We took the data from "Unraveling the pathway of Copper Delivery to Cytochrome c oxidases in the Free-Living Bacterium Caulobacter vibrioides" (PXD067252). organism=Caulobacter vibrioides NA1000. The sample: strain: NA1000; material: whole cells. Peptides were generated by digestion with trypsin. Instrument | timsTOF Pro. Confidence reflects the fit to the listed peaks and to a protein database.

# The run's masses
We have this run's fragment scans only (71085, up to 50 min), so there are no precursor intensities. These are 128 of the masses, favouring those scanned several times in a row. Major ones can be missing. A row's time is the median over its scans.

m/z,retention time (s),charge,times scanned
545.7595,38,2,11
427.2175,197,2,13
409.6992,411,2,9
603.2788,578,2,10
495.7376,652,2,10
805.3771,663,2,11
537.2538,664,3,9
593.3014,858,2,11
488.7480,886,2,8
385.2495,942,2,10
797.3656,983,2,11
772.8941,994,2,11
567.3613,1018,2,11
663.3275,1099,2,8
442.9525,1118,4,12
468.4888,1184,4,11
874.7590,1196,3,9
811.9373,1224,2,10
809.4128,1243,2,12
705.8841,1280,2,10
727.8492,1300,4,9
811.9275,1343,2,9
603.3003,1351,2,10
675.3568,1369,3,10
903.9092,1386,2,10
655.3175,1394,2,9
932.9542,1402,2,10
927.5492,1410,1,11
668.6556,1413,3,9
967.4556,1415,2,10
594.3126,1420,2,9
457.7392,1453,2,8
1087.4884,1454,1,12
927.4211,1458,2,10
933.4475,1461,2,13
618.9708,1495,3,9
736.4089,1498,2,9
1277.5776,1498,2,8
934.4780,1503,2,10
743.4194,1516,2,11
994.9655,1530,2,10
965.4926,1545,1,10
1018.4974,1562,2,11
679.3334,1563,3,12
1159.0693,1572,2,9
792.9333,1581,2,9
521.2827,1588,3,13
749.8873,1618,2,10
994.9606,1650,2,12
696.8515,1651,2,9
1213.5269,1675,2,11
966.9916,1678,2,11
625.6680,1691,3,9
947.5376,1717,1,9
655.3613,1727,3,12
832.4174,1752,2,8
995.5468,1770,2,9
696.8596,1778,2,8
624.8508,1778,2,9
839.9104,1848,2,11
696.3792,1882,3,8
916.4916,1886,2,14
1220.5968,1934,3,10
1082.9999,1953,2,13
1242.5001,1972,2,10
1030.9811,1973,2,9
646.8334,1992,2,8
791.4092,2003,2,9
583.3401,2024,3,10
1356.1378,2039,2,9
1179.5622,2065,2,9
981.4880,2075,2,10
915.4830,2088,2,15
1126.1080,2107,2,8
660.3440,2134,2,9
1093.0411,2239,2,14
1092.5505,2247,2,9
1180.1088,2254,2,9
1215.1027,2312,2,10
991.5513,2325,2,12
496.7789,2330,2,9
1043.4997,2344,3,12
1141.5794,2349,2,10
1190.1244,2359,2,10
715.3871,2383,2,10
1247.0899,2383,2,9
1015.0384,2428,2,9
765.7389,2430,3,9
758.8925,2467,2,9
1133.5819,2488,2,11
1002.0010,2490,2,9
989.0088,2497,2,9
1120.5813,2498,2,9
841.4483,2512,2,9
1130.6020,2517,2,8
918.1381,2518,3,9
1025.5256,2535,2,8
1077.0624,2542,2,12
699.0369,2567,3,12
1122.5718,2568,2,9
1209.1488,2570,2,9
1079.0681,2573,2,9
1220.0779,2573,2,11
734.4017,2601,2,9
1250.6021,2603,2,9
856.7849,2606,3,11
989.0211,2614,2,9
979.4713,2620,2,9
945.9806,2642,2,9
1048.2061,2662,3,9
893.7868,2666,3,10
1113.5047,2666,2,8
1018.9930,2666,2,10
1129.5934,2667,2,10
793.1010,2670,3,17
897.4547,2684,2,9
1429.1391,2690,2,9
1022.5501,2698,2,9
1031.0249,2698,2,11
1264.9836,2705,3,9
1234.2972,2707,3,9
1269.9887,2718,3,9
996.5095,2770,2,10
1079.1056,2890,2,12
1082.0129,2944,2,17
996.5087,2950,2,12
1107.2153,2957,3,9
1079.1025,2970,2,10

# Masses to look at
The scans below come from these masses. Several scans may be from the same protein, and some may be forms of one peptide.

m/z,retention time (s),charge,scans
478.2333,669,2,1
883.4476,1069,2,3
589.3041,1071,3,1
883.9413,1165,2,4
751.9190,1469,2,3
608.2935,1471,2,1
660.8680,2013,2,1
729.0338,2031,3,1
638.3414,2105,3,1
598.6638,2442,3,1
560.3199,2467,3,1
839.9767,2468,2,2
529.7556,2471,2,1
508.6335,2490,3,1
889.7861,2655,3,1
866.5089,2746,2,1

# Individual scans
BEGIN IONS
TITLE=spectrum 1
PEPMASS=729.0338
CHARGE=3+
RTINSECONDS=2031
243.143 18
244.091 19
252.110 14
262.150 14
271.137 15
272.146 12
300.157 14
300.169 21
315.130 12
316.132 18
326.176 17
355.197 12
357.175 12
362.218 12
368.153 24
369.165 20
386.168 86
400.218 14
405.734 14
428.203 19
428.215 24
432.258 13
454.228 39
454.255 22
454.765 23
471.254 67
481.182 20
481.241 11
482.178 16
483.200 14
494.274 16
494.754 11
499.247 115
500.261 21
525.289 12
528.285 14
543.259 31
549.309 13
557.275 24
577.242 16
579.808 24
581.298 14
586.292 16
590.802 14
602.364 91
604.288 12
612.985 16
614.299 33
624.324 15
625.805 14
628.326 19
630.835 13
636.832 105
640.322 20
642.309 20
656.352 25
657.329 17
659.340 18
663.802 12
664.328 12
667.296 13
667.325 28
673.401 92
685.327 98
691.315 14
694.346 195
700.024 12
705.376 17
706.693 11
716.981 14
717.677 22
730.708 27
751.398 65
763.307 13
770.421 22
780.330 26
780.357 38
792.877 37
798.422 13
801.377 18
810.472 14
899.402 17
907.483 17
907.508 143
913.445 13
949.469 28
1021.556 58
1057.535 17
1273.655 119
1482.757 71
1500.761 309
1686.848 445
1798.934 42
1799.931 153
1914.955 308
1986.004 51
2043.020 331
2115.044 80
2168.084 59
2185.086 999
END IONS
Proposed peptide: AAGADLWLDGGHNPHAGLAVSR [secure]
From: Dihydrofolate synthase/folylpolyglutamate synthase (CCNA_03655, A0A0H3CDY1)
Explained peaks: 262.150 -> y2 +SR | 432.258 -> y4 +AV | 602.364 -> y6 +GL | 673.401 -> y7 +A | 810.472 -> y8 +H | 405.734 -> y8 2+ | 907.508 -> y9 +P | 454.255 -> y9 2+ | 1021.556 -> y10 +N | 579.808 -> y11 2+ +H | 636.832 -> y13 2+ +GG | 694.346 -> y14 2+ +D | 1500.761 -> y15 +L | 1686.848 -> y16 +W | 1799.931 -> y17 +L | 1914.955 -> y18 +D | 1986.004 -> y19 +A | 2043.020 -> y20 +G | 1057.535 -> y21 2+ +A | 271.137 -> b4 | 386.168 -> b5 +D | 499.247 -> b6 +L | 685.327 -> b7 +W | 798.422 -> b8 +L | 913.445 -> b9 +D | 628.326 -> y13-NH3 2+ | 1482.757 -> y15-H2O | 949.469 -> y18-NH3 2+ | 368.153 -> b5-H2O | 481.241 -> b6-H2O | 667.325 -> b7-H2O | 243.143 -> a4 | 471.254 -> a6 | 770.421 -> a8 | 2185.086 -> prec | 244.091 -> int(GAD) | 252.110 -> int(HN) | 300.157 -> int(ADL) | 300.169 -> int(LW) | 315.130 -> int(AGAD) | 357.175 -> int(GADL) | 528.285 -> int(DLWL)

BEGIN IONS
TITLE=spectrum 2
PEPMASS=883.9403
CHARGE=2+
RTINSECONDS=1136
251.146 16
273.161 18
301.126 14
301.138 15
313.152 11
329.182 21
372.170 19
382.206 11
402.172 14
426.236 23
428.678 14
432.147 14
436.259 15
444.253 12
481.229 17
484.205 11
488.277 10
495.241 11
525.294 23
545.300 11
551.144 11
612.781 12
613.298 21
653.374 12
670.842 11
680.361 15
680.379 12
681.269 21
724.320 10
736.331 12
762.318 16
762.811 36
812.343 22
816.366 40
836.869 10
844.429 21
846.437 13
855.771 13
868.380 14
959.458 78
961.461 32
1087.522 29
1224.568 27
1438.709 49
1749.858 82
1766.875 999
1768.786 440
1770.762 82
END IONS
Proposed peptide: GTAVTLHQN[+0.9840]GQNTTAPR [probable]
From: Beta-lactamase family protein (CCNA_03603, A0A0H3CDJ1)
Explained peaks: 444.253 -> y4 | 545.300 -> y5 +T | 844.429 -> y8 +GQN | 959.458 -> y9 +N[+0.9840] | 1087.522 -> y10 +Q | 1224.568 -> y11 +H | 612.781 -> y11 2+ | 1438.709 -> y13 +TL | 329.182 -> b4 | 680.379 -> b7 +TLH | 846.437 -> y16-H2O 2+ | 525.294 -> b6-H2O | 1766.875 -> prec

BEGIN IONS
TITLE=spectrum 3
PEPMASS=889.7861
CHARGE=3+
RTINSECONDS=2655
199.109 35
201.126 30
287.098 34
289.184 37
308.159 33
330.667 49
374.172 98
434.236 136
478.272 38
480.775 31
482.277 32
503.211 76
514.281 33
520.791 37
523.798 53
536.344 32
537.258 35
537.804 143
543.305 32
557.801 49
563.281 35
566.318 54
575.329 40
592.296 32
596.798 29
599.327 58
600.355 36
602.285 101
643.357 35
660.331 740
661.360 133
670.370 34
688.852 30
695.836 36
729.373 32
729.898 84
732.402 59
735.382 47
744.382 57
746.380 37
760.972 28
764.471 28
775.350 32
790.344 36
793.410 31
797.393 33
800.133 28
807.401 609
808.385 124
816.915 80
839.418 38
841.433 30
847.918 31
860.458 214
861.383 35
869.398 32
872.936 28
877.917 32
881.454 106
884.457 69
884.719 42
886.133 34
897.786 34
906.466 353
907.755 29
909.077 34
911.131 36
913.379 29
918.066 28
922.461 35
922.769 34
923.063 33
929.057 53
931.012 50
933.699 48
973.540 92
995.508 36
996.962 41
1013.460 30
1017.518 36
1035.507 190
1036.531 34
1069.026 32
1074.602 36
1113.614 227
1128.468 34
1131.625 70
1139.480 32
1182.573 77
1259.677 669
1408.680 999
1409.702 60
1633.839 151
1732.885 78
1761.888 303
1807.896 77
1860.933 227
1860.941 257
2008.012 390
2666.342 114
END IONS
Proposed peptide: KGQSLFAQLTGQPEFEVFPESATR [secure]
From: Beta-lactamase family protein (CCNA_03603, A0A0H3CDJ1)
Explained peaks: 434.236 -> y4 | 563.281 -> y5 +E | 660.331 -> y6 +P | 330.667 -> y6 2+ | 807.401 -> y7 +F | 906.466 -> y8 +V | 1035.507 -> y9 +E | 1182.573 -> y10 +F | 1408.680 -> y12 +PE | 797.393 -> y14 2+ +GQ | 847.918 -> y15 2+ +T | 1807.896 -> y16 +L | 661.360 -> b6 | 732.402 -> b7 +A | 860.458 -> b8 +Q | 973.540 -> b9 +L | 1074.602 -> b10 +T | 537.804 -> b10 2+ | 1131.625 -> b11 +G | 566.318 -> b11 2+ | 1259.677 -> b12 +Q | 816.915 -> b15 2+ +PEF | 1761.888 -> b16 +E | 881.454 -> b16 2+ | 1860.941 -> b17 +V | 2008.012 -> b18 +F | 1017.518 -> y9-H2O | 695.836 -> y12-H2O 2+ | 1069.026 -> y19-NH3 2+ | 643.357 -> b6-H2O | 478.272 -> b9-H2O 2+ | 1113.614 -> b11-H2O | 557.801 -> b11-NH3 2+ | 872.936 -> b16-NH3 2+ | 922.461 -> b17-NH3 2+ | 995.508 -> b18-H2O 2+ | 201.126 -> int(SL) | 374.172 -> int(PEF) | 503.211 -> int(PEFE) | 602.285 -> int(PEFEV)

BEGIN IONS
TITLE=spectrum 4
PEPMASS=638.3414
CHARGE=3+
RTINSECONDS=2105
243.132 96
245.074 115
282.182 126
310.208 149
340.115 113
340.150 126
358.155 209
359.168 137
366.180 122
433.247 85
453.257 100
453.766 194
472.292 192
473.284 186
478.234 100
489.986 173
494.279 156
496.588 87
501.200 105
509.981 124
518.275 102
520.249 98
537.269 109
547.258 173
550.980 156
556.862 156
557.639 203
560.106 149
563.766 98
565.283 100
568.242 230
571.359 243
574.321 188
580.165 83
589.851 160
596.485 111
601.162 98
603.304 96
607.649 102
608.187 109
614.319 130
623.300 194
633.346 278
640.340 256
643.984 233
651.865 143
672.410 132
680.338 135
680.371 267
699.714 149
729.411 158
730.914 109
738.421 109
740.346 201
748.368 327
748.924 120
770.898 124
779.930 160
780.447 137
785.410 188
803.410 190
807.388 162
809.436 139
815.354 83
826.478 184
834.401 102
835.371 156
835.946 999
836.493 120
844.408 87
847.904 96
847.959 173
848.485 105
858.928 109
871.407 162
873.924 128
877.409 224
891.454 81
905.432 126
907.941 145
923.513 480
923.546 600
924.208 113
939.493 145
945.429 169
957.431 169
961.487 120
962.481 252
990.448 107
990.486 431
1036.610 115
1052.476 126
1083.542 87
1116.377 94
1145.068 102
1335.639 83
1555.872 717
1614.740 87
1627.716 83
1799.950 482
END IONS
Proposed peptide: LEDPVADHLPPGTVVPTR [secure]
From: Beta-lactamase family protein (CCNA_03603, A0A0H3CDJ1)
Explained peaks: 472.292 -> y4 | 571.359 -> y5 +V | 672.410 -> y6 +T | 729.411 -> y7 +G | 826.478 -> y8 +P | 923.546 -> y9 +P | 1036.610 -> y10 +L | 680.371 -> y13 2+ +ADH | 1555.872 -> y15 +PV | 835.946 -> y16 2+ +D | 1799.950 -> y17 +E | 243.132 -> b2 +LE | 358.155 -> b3 +D | 740.346 -> b7 | 877.409 -> b8 +H | 990.486 -> b9 +L | 770.898 -> b15 2+ | 809.436 -> y8-NH3 | 453.257 -> y9-H2O 2+ | 891.454 -> y17-H2O 2+ | 340.150 -> b3-H2O | 366.180 -> int(DHL) | 520.249 -> int(PVADH)

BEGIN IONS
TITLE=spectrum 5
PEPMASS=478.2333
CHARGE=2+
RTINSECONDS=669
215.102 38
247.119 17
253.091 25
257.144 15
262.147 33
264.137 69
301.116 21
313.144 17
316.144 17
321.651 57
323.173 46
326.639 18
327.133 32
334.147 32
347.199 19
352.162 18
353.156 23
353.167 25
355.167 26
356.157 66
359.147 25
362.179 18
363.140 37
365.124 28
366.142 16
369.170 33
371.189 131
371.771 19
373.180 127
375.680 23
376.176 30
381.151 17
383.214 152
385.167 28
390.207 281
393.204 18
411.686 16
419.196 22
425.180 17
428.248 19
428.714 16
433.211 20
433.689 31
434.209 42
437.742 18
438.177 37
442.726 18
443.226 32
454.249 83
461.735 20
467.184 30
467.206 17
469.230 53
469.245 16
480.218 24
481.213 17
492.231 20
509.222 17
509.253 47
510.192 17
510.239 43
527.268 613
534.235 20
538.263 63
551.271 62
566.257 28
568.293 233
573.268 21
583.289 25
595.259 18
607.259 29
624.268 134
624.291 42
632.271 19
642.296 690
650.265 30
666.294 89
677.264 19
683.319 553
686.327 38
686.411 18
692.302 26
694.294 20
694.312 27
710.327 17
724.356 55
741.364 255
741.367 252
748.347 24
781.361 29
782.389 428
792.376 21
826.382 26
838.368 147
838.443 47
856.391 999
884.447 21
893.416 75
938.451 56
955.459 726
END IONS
Proposed peptide: VDVDHQSR [secure]
From: Beta-lactamase family protein (CCNA_03603, A0A0H3CDJ1)
Explained peaks: 262.147 -> y2 +SR | 390.207 -> y3 +Q | 527.268 -> y4 +H | 264.137 -> y4 2+ | 642.296 -> y5 +D | 321.651 -> y5 2+ | 741.364 -> y6 +V | 371.189 -> y6 2+ | 856.391 -> y7 +D | 215.102 -> b2 +VD | 566.257 -> b5 +VDH | 694.312 -> b6 +Q | 781.361 -> b7 +S | 373.180 -> y3-NH3 | 509.253 -> y4-H2O | 510.239 -> y4-NH3 | 624.291 -> y5-H2O | 313.144 -> y5-NH3 2+ | 362.179 -> y6-H2O 2+ | 838.368 -> y7-H2O | 538.263 -> a5 | 469.230 -> prec-H2O 2+ | 955.459 -> prec | 253.091 -> int(DH) | 352.162 -> int(VDH) | 353.156 -> int(HQS) | 381.151 -> int(DHQ) | 480.218 -> int(VDHQ)

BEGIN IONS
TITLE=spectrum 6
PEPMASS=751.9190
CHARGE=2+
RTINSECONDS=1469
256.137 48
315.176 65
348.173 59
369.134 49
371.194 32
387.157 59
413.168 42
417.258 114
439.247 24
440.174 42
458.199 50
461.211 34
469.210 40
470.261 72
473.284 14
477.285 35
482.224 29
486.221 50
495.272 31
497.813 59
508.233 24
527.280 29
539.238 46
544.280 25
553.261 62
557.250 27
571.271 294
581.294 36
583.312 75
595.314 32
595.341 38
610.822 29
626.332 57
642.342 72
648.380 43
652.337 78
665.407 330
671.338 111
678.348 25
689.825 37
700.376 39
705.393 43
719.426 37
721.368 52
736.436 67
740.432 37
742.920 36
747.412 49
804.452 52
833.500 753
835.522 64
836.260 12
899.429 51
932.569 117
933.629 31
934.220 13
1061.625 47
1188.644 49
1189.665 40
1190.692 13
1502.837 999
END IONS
Proposed peptide: LAEGAEVPAPPRPAK [secure]
From: Beta-lactamase family protein (CCNA_03603, A0A0H3CDJ1)
Explained peaks: 665.407 -> y6 | 736.436 -> y7 +A | 833.500 -> y8 +P | 417.258 -> y8 2+ | 932.569 -> y9 +V | 1061.625 -> y10 +E | 1189.665 -> y12 +GA | 595.341 -> y12 2+ | 371.194 -> b4 | 571.271 -> b6 +AE | 1188.644 -> b12 | 648.380 -> y6-NH3 | 719.426 -> y7-NH3 | 553.261 -> b6-H2O | 652.337 -> b7-H2O | 742.920 -> prec-H2O 2+ | 1502.837 -> prec

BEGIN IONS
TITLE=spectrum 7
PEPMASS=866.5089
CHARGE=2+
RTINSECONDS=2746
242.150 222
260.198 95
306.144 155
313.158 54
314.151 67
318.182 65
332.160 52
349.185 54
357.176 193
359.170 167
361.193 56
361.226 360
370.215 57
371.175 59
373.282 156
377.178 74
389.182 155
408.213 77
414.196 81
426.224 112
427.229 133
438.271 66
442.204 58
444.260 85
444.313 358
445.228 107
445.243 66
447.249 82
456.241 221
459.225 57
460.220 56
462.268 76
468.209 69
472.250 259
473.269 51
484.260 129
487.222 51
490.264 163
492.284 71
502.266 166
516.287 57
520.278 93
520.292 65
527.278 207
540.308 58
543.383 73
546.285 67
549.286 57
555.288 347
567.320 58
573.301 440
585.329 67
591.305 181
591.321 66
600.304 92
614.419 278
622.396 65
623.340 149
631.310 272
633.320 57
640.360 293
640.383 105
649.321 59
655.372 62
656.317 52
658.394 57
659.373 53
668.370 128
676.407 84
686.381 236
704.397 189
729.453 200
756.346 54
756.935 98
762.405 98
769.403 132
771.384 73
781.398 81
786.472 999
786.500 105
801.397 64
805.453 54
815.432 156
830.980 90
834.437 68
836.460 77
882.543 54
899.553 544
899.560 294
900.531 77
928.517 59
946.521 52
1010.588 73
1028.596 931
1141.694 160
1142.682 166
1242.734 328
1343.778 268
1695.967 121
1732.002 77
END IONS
Proposed peptide: none found

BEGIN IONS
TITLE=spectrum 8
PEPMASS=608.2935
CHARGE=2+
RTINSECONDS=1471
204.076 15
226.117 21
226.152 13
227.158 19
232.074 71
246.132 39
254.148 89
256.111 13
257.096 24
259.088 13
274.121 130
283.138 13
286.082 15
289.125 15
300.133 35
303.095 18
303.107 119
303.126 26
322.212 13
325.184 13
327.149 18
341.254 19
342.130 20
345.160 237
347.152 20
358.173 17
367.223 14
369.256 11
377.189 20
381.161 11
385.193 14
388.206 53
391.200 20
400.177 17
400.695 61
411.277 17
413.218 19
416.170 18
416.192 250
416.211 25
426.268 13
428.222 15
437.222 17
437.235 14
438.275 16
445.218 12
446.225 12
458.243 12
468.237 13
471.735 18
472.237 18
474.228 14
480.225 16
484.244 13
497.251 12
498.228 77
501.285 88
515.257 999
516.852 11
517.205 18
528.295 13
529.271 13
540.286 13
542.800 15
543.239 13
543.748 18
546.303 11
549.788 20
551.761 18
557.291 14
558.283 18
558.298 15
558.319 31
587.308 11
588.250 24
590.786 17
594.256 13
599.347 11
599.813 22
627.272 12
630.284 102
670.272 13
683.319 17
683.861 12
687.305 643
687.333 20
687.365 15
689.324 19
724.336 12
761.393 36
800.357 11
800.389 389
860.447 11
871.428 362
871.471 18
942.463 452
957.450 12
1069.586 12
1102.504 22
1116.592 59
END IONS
Proposed peptide: LC[+57.0215]AALGDPQDR [secure]
From: Dihydrofolate synthase/folylpolyglutamate synthase (CCNA_03655, A0A0H3CDY1)
Explained peaks: 515.257 -> y4 | 630.284 -> y5 +D | 687.305 -> y6 +G | 800.389 -> y7 +L | 400.695 -> y7 2+ | 871.428 -> y8 +A | 942.463 -> y9 +A | 471.735 -> y9 2+ | 1102.504 -> y10 +C[+57.0215] | 274.121 -> b2 +LC[+57.0215] | 345.160 -> b3 +A | 416.192 -> b4 +A | 497.251 -> y4-H2O | 498.228 -> y4-NH3 | 670.272 -> y6-NH3 | 543.239 -> y10-NH3 2+ | 256.111 -> b2-H2O | 327.149 -> b3-H2O | 683.319 -> b7-H2O | 226.117 -> int(PQ) | 232.074 -> int(C[+57.0215]A) | 472.237 -> y9 2+ isotope

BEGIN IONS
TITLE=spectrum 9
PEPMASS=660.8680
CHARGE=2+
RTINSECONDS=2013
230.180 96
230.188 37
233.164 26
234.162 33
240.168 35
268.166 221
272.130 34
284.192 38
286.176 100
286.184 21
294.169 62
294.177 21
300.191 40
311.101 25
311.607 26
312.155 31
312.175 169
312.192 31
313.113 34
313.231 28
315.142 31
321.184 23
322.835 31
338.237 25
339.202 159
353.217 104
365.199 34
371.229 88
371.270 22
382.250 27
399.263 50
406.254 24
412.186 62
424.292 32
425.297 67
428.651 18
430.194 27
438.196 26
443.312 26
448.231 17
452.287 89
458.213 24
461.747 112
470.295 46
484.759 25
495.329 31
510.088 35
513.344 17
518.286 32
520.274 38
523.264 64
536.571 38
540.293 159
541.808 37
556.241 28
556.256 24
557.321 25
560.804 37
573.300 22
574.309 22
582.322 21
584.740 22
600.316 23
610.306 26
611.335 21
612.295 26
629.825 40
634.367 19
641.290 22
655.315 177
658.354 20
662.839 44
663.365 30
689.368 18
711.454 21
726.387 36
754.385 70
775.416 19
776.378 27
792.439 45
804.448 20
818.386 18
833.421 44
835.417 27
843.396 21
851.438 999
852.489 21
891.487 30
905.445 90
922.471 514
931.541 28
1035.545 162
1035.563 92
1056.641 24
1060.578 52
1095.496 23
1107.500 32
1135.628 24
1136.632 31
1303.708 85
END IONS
Proposed peptide: VSVIAPVDLDHR [secure]
From: Dihydrofolate synthase/folylpolyglutamate synthase (CCNA_03655, A0A0H3CDY1)
Explained peaks: 312.175 -> y2 +HR | 540.293 -> y4 +LD | 655.315 -> y5 +D | 754.385 -> y6 +V | 851.438 -> y7 +P | 922.471 -> y8 +A | 461.747 -> y8 2+ | 1035.563 -> y9 +I | 518.286 -> y9 2+ | 611.335 -> y11 2+ +SV | 286.176 -> b3 +VSV | 399.263 -> b4 +I | 470.295 -> b5 +A | 294.169 -> y2-H2O | 523.264 -> y4-NH3 | 833.421 -> y7-H2O | 905.445 -> y8-NH3 | 268.166 -> b3-H2O | 452.287 -> b5-H2O | 300.191 -> int(SVI) | 312.155 -> int(PVD) | 371.229 -> int(SVIA)

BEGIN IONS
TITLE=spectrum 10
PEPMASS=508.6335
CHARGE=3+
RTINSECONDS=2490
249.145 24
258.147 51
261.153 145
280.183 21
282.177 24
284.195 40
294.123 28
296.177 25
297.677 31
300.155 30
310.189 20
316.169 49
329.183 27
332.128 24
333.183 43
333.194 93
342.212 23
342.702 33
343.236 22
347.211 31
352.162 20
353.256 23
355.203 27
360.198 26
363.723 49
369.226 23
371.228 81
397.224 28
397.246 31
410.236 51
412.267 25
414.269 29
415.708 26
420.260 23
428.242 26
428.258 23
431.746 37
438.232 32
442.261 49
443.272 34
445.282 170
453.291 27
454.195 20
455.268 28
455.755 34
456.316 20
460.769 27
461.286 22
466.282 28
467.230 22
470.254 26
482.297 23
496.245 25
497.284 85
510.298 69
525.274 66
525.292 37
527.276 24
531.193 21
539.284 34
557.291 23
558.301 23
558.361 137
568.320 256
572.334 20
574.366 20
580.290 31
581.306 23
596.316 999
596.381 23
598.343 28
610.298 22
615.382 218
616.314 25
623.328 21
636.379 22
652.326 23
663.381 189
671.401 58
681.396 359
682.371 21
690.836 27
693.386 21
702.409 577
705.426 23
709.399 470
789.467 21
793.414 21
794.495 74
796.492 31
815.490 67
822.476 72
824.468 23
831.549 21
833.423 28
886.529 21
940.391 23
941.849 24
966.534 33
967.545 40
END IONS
Proposed peptide: DGRPVALISGLLANK [secure]
From: Dihydrofolate synthase/folylpolyglutamate synthase (CCNA_03655, A0A0H3CDY1)
Explained peaks: 261.153 -> y2 +NK | 445.282 -> y4 +LA | 558.361 -> y5 +L | 615.382 -> y6 +G | 702.409 -> y7 +S | 815.490 -> y8 +I | 525.274 -> b5 | 596.316 -> b6 +A | 709.399 -> b7 +L | 355.203 -> b7 2+ | 822.476 -> b8 +I | 455.268 -> b9 2+ +S | 966.534 -> b10 +G | 428.258 -> y4-NH3 | 342.702 -> y7-H2O 2+ | 497.284 -> a5 | 568.320 -> a6 | 284.195 -> int(VAL) | 371.228 -> int(LISG) | 967.545 -> b10 isotope

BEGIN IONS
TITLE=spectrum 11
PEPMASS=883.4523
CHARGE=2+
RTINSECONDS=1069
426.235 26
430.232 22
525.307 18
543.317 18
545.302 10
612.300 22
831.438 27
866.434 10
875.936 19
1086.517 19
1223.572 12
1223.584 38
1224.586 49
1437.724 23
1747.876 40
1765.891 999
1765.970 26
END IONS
Compared with scan 2, the neutral mass is about 0.98 Da lighter. Shared peaks include scan 2's y5. Shifted by that mass, divided by the ion's charge: scan 2's y11 to 1223.584, y11 2+ to 612.300, y13 to 1437.724.
Proposed peptide: GTAVTLHQNGQNTTAPR [probable]
From: Beta-lactamase family protein (CCNA_03603, A0A0H3CDJ1)
Explained peaks: 545.302 -> y5 | 1223.584 -> y11 | 612.300 -> y11 2+ | 1437.724 -> y13 +TL | 430.232 -> b5 | 543.317 -> b6 +L | 525.307 -> b6-H2O | 1765.891 -> prec | 1224.586 -> y11 isotope

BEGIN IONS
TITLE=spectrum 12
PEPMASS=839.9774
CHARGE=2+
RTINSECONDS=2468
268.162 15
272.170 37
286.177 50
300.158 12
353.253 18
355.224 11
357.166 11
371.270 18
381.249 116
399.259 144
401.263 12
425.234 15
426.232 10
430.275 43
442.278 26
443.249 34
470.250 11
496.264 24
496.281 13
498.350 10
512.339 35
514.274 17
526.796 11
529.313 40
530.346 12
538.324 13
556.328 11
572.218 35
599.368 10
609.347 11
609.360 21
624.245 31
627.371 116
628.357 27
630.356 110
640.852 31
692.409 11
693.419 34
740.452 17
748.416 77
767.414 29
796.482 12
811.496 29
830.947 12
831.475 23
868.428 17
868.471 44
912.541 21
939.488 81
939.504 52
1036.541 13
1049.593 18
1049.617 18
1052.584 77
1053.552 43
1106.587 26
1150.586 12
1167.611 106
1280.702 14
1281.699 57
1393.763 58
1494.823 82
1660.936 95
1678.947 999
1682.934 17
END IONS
Proposed peptide: AITLIDLATHTSGLPR [probable] / AITLLDLATHTSGLPR [outside chance]
These differ only by I and L, which have the same mass.
From: Beta-lactamase family protein (CCNA_03603, A0A0H3CDJ1)
Explained peaks (first sequence): 272.170 -> y2 +PR | 442.278 -> y4 +GL | 529.313 -> y5 +S | 630.356 -> y6 +T | 767.414 -> y7 +H | 868.471 -> y8 +T | 939.504 -> y9 +A | 470.250 -> y9 2+ | 1052.584 -> y10 +L | 526.796 -> y10 2+ | 1167.611 -> y11 +D | 1280.702 -> y12 +I | 640.852 -> y12 2+ | 1393.763 -> y13 +L | 1494.823 -> y14 +T | 286.177 -> b3 +AIT | 399.259 -> b4 +L | 512.339 -> b5 +I | 627.371 -> b6 +D | 740.452 -> b7 +L | 811.496 -> b8 +A | 912.541 -> b9 +T | 1049.593 -> b10 +H | 1150.586 -> y11-NH3 | 268.162 -> b3-H2O | 381.249 -> b4-H2O | 609.360 -> b6-H2O | 831.475 -> prec-NH3 2+ | 1678.947 -> prec | 300.158 -> int(DLA) | 443.249 -> int(TLID)

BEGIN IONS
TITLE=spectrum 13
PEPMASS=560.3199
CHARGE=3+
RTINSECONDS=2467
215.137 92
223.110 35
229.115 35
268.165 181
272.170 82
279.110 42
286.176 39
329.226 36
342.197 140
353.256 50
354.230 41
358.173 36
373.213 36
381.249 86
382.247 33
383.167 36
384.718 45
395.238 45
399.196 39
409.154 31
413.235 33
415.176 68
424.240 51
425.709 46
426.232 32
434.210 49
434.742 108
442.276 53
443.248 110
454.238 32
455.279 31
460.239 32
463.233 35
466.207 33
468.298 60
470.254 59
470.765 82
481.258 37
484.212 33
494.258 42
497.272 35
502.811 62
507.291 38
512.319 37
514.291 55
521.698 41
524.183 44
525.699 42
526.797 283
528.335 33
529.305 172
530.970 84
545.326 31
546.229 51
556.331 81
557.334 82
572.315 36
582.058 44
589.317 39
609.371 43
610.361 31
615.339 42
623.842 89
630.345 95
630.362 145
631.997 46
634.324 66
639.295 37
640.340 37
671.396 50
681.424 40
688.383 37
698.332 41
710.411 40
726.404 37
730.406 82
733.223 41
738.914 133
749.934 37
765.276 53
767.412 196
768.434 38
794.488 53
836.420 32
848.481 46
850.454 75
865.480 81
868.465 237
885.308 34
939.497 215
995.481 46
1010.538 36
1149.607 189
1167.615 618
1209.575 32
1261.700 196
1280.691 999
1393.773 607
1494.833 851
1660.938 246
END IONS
Same neutral mass as scan 12, in a different charge state and at about the same time. Shared peaks include that scan's y8, y9, y9 2+, y10 2+, y11, y12, y13 and y14.
Proposed peptide: AITLIDLATHTSGLPR [probable] / AITLLDLATHTSGLPR [outside chance]
These differ only by I and L, which have the same mass.
From: Beta-lactamase family protein (CCNA_03603, A0A0H3CDJ1)
Explained peaks (first sequence): 272.170 -> y2 +PR | 442.276 -> y4 +GL | 529.305 -> y5 +S | 630.362 -> y6 +T | 767.412 -> y7 +H | 868.465 -> y8 +T | 434.742 -> y8 2+ | 939.497 -> y9 +A | 470.254 -> y9 2+ | 526.797 -> y10 2+ +L | 1167.615 -> y11 +D | 1280.691 -> y12 +I | 1393.773 -> y13 +L | 1494.833 -> y14 +T | 286.176 -> b3 +AIT | 850.454 -> y8-H2O | 1149.607 -> y11-H2O | 688.383 -> y13-H2O 2+ | 738.914 -> y14-H2O 2+ | 268.165 -> b3-H2O | 381.249 -> b4-H2O | 609.371 -> b6-H2O | 215.137 -> int(IT) | 383.167 -> int(HTSG) | 443.248 -> int(TLID)

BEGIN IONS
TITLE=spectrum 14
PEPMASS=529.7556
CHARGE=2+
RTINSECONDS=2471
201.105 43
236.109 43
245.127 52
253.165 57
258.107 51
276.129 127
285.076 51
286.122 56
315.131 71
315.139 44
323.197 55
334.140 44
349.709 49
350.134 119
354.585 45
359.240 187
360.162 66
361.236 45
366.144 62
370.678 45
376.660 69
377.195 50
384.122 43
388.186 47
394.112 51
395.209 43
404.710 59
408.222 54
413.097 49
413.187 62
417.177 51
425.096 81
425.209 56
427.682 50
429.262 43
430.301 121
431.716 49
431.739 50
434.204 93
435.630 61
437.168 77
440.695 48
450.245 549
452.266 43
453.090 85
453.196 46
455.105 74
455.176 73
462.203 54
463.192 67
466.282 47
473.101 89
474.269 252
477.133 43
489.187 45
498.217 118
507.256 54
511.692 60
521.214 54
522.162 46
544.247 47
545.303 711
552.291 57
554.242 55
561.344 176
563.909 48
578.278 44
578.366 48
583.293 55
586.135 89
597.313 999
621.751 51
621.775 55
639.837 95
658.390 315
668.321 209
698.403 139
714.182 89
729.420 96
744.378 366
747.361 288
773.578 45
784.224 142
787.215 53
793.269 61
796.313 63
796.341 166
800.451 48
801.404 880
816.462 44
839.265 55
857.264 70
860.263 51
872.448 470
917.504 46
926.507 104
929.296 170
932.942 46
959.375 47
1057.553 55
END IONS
Proposed peptide: DAAGFFGAFR [secure]
From: Dihydrofolate synthase/folylpolyglutamate synthase (CCNA_03655, A0A0H3CDY1)
Explained peaks: 450.245 -> y4 | 597.313 -> y5 +F | 744.378 -> y6 +F | 801.404 -> y7 +G | 872.448 -> y8 +A | 258.107 -> b3 +DAA | 315.131 -> b4 +G | 462.203 -> b5 +F | 434.204 -> a5

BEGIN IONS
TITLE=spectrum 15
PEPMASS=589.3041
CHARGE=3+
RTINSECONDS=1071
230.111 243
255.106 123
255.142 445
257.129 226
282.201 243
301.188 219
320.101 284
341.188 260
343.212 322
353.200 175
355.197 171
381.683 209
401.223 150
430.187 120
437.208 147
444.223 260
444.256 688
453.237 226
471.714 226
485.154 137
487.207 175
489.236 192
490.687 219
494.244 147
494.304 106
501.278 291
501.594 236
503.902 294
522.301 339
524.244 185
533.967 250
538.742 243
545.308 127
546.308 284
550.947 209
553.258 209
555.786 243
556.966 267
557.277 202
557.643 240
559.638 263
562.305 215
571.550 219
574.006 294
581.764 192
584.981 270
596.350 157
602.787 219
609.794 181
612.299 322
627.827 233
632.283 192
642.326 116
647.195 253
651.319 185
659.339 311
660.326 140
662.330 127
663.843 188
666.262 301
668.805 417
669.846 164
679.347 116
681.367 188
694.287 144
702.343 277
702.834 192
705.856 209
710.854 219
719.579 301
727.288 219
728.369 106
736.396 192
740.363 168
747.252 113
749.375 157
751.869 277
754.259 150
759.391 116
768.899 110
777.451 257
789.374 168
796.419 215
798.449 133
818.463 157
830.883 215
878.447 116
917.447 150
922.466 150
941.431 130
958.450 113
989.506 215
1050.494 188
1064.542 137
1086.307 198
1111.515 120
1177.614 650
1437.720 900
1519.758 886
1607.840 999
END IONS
Same neutral mass as scan 11, in a different charge state and at about the same time. Recurring here: scan 11's y5, y11 2+ and y13.
Proposed peptide: GTAVTLHQNGQNTTAPR [secure]
From: Beta-lactamase family protein (CCNA_03603, A0A0H3CDJ1)
Explained peaks: 343.212 -> y3 +APR | 444.256 -> y4 +T | 545.308 -> y5 +T | 659.339 -> y6 +N | 612.299 -> y11 2+ | 1437.720 -> y13 +TL | 768.899 -> y14 2+ +V | 1607.840 -> y15 +A | 230.111 -> b3 +GTA | 922.466 -> b9 | 255.142 -> y2-NH3 | 642.326 -> y6-NH3 | 941.431 -> y9-NH3 | 660.326 -> y12-NH3 2+ | 710.854 -> y13-NH3 2+ | 1519.758 -> y14-NH3 | 602.787 -> b12-NH3 2+

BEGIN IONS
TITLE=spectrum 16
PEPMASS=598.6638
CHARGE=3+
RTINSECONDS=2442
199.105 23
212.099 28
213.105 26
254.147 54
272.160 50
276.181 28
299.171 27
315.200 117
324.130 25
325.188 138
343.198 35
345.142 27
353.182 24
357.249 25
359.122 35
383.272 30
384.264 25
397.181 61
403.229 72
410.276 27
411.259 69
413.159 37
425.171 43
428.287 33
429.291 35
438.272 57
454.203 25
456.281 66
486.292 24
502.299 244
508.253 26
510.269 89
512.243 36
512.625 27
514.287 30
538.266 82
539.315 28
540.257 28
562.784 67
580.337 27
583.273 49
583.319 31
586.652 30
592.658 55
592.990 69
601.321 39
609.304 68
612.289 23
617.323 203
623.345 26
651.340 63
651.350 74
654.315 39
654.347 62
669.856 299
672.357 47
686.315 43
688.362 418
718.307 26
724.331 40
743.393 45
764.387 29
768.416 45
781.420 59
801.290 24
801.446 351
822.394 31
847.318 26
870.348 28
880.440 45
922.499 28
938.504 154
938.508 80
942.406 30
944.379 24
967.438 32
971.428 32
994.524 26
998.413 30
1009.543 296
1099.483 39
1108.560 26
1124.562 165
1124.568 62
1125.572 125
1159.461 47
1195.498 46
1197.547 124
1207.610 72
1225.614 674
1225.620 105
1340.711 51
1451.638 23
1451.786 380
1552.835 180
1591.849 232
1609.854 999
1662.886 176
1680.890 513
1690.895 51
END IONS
Proposed peptide: LAGTLITDAHLADVLDR [secure]
From: Dihydrofolate synthase/folylpolyglutamate synthase (CCNA_03655, A0A0H3CDY1)
Explained peaks: 403.229 -> y3 +LDR | 502.299 -> y4 +V | 617.323 -> y5 +D | 688.362 -> y6 +A | 801.446 -> y7 +L | 938.504 -> y8 +H | 1009.543 -> y9 +A | 1124.568 -> y10 +D | 562.784 -> y10 2+ | 1225.620 -> y11 +T | 669.856 -> y12 2+ +I | 1451.786 -> y13 +L | 1552.835 -> y14 +T | 1609.854 -> y15 +G | 1680.890 -> y16 +A | 343.198 -> b4 | 456.281 -> b5 +L | 1207.610 -> y11-H2O | 1591.849 -> y15-H2O | 1662.886 -> y16-H2O | 325.188 -> b4-H2O | 438.272 -> b5-H2O | 315.200 -> a4 | 428.287 -> a5 | 592.658 -> prec-H2O 3+ | 592.990 -> prec-NH3 3+ | 254.147 -> int(GTL-H2O) | 272.160 -> int(GTL) | 324.130 -> int(DAH)

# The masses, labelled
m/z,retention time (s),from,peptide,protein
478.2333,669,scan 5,VDVDHQSR,Beta-lactamase family protein (A0A0H3CDJ1)
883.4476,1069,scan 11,GTAVTLHQNGQNTTAPR,Beta-lactamase family protein (A0A0H3CDJ1)
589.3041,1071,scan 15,GTAVTLHQNGQNTTAPR,Beta-lactamase family protein (A0A0H3CDJ1)
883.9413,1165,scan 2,GTAVTLHQN[+0.9840]GQNTTAPR,Beta-lactamase family protein (A0A0H3CDJ1)
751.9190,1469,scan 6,LAEGAEVPAPPRPAK,Beta-lactamase family protein (A0A0H3CDJ1)
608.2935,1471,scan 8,LC[+57.0215]AALGDPQDR,Dihydrofolate synthase/folylpolyglutamate synthase (A0A0H3CDY1)
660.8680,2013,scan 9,VSVIAPVDLDHR,Dihydrofolate synthase/folylpolyglutamate synthase (A0A0H3CDY1)
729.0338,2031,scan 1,AAGADLWLDGGHNPHAGLAVSR,Dihydrofolate synthase/folylpolyglutamate synthase (A0A0H3CDY1)
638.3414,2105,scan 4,LEDPVADHLPPGTVVPTR,Beta-lactamase family protein (A0A0H3CDJ1)
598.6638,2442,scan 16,LAGTLITDAHLADVLDR,Dihydrofolate synthase/folylpolyglutamate synthase (A0A0H3CDY1)
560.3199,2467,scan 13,AITLIDLATHTSGLPR,Beta-lactamase family protein (A0A0H3CDJ1)
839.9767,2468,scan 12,AITLIDLATHTSGLPR,Beta-lactamase family protein (A0A0H3CDJ1)
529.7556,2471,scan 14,DAAGFFGAFR,Dihydrofolate synthase/folylpolyglutamate synthase (A0A0H3CDY1)
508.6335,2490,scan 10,DGRPVALISGLLANK,Dihydrofolate synthase/folylpolyglutamate synthase (A0A0H3CDY1)
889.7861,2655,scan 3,KGQSLFAQLTGQPEFEVFPESATR,Beta-lactamase family protein (A0A0H3CDJ1)
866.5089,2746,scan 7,unlabelled,-

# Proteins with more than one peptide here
- Scans 1, 8, 9, 10, 14 and 16: 6 peptides of Dihydrofolate synthase/folylpolyglutamate synthase (CCNA_03655, A0A0H3CDY1). These scans cover residues 33-43, 91-107, 159-170, 306-327 and 336-360 of its 437 residues.
- Scans 2, 3, 4, 5, 6, 11, 12, 13 and 15: 6 peptides of Beta-lactamase family protein (CCNA_03603, A0A0H3CDJ1). These scans cover residues 53-60, 118-135, 139-154, 454-485 and 514-537 of its 575 residues.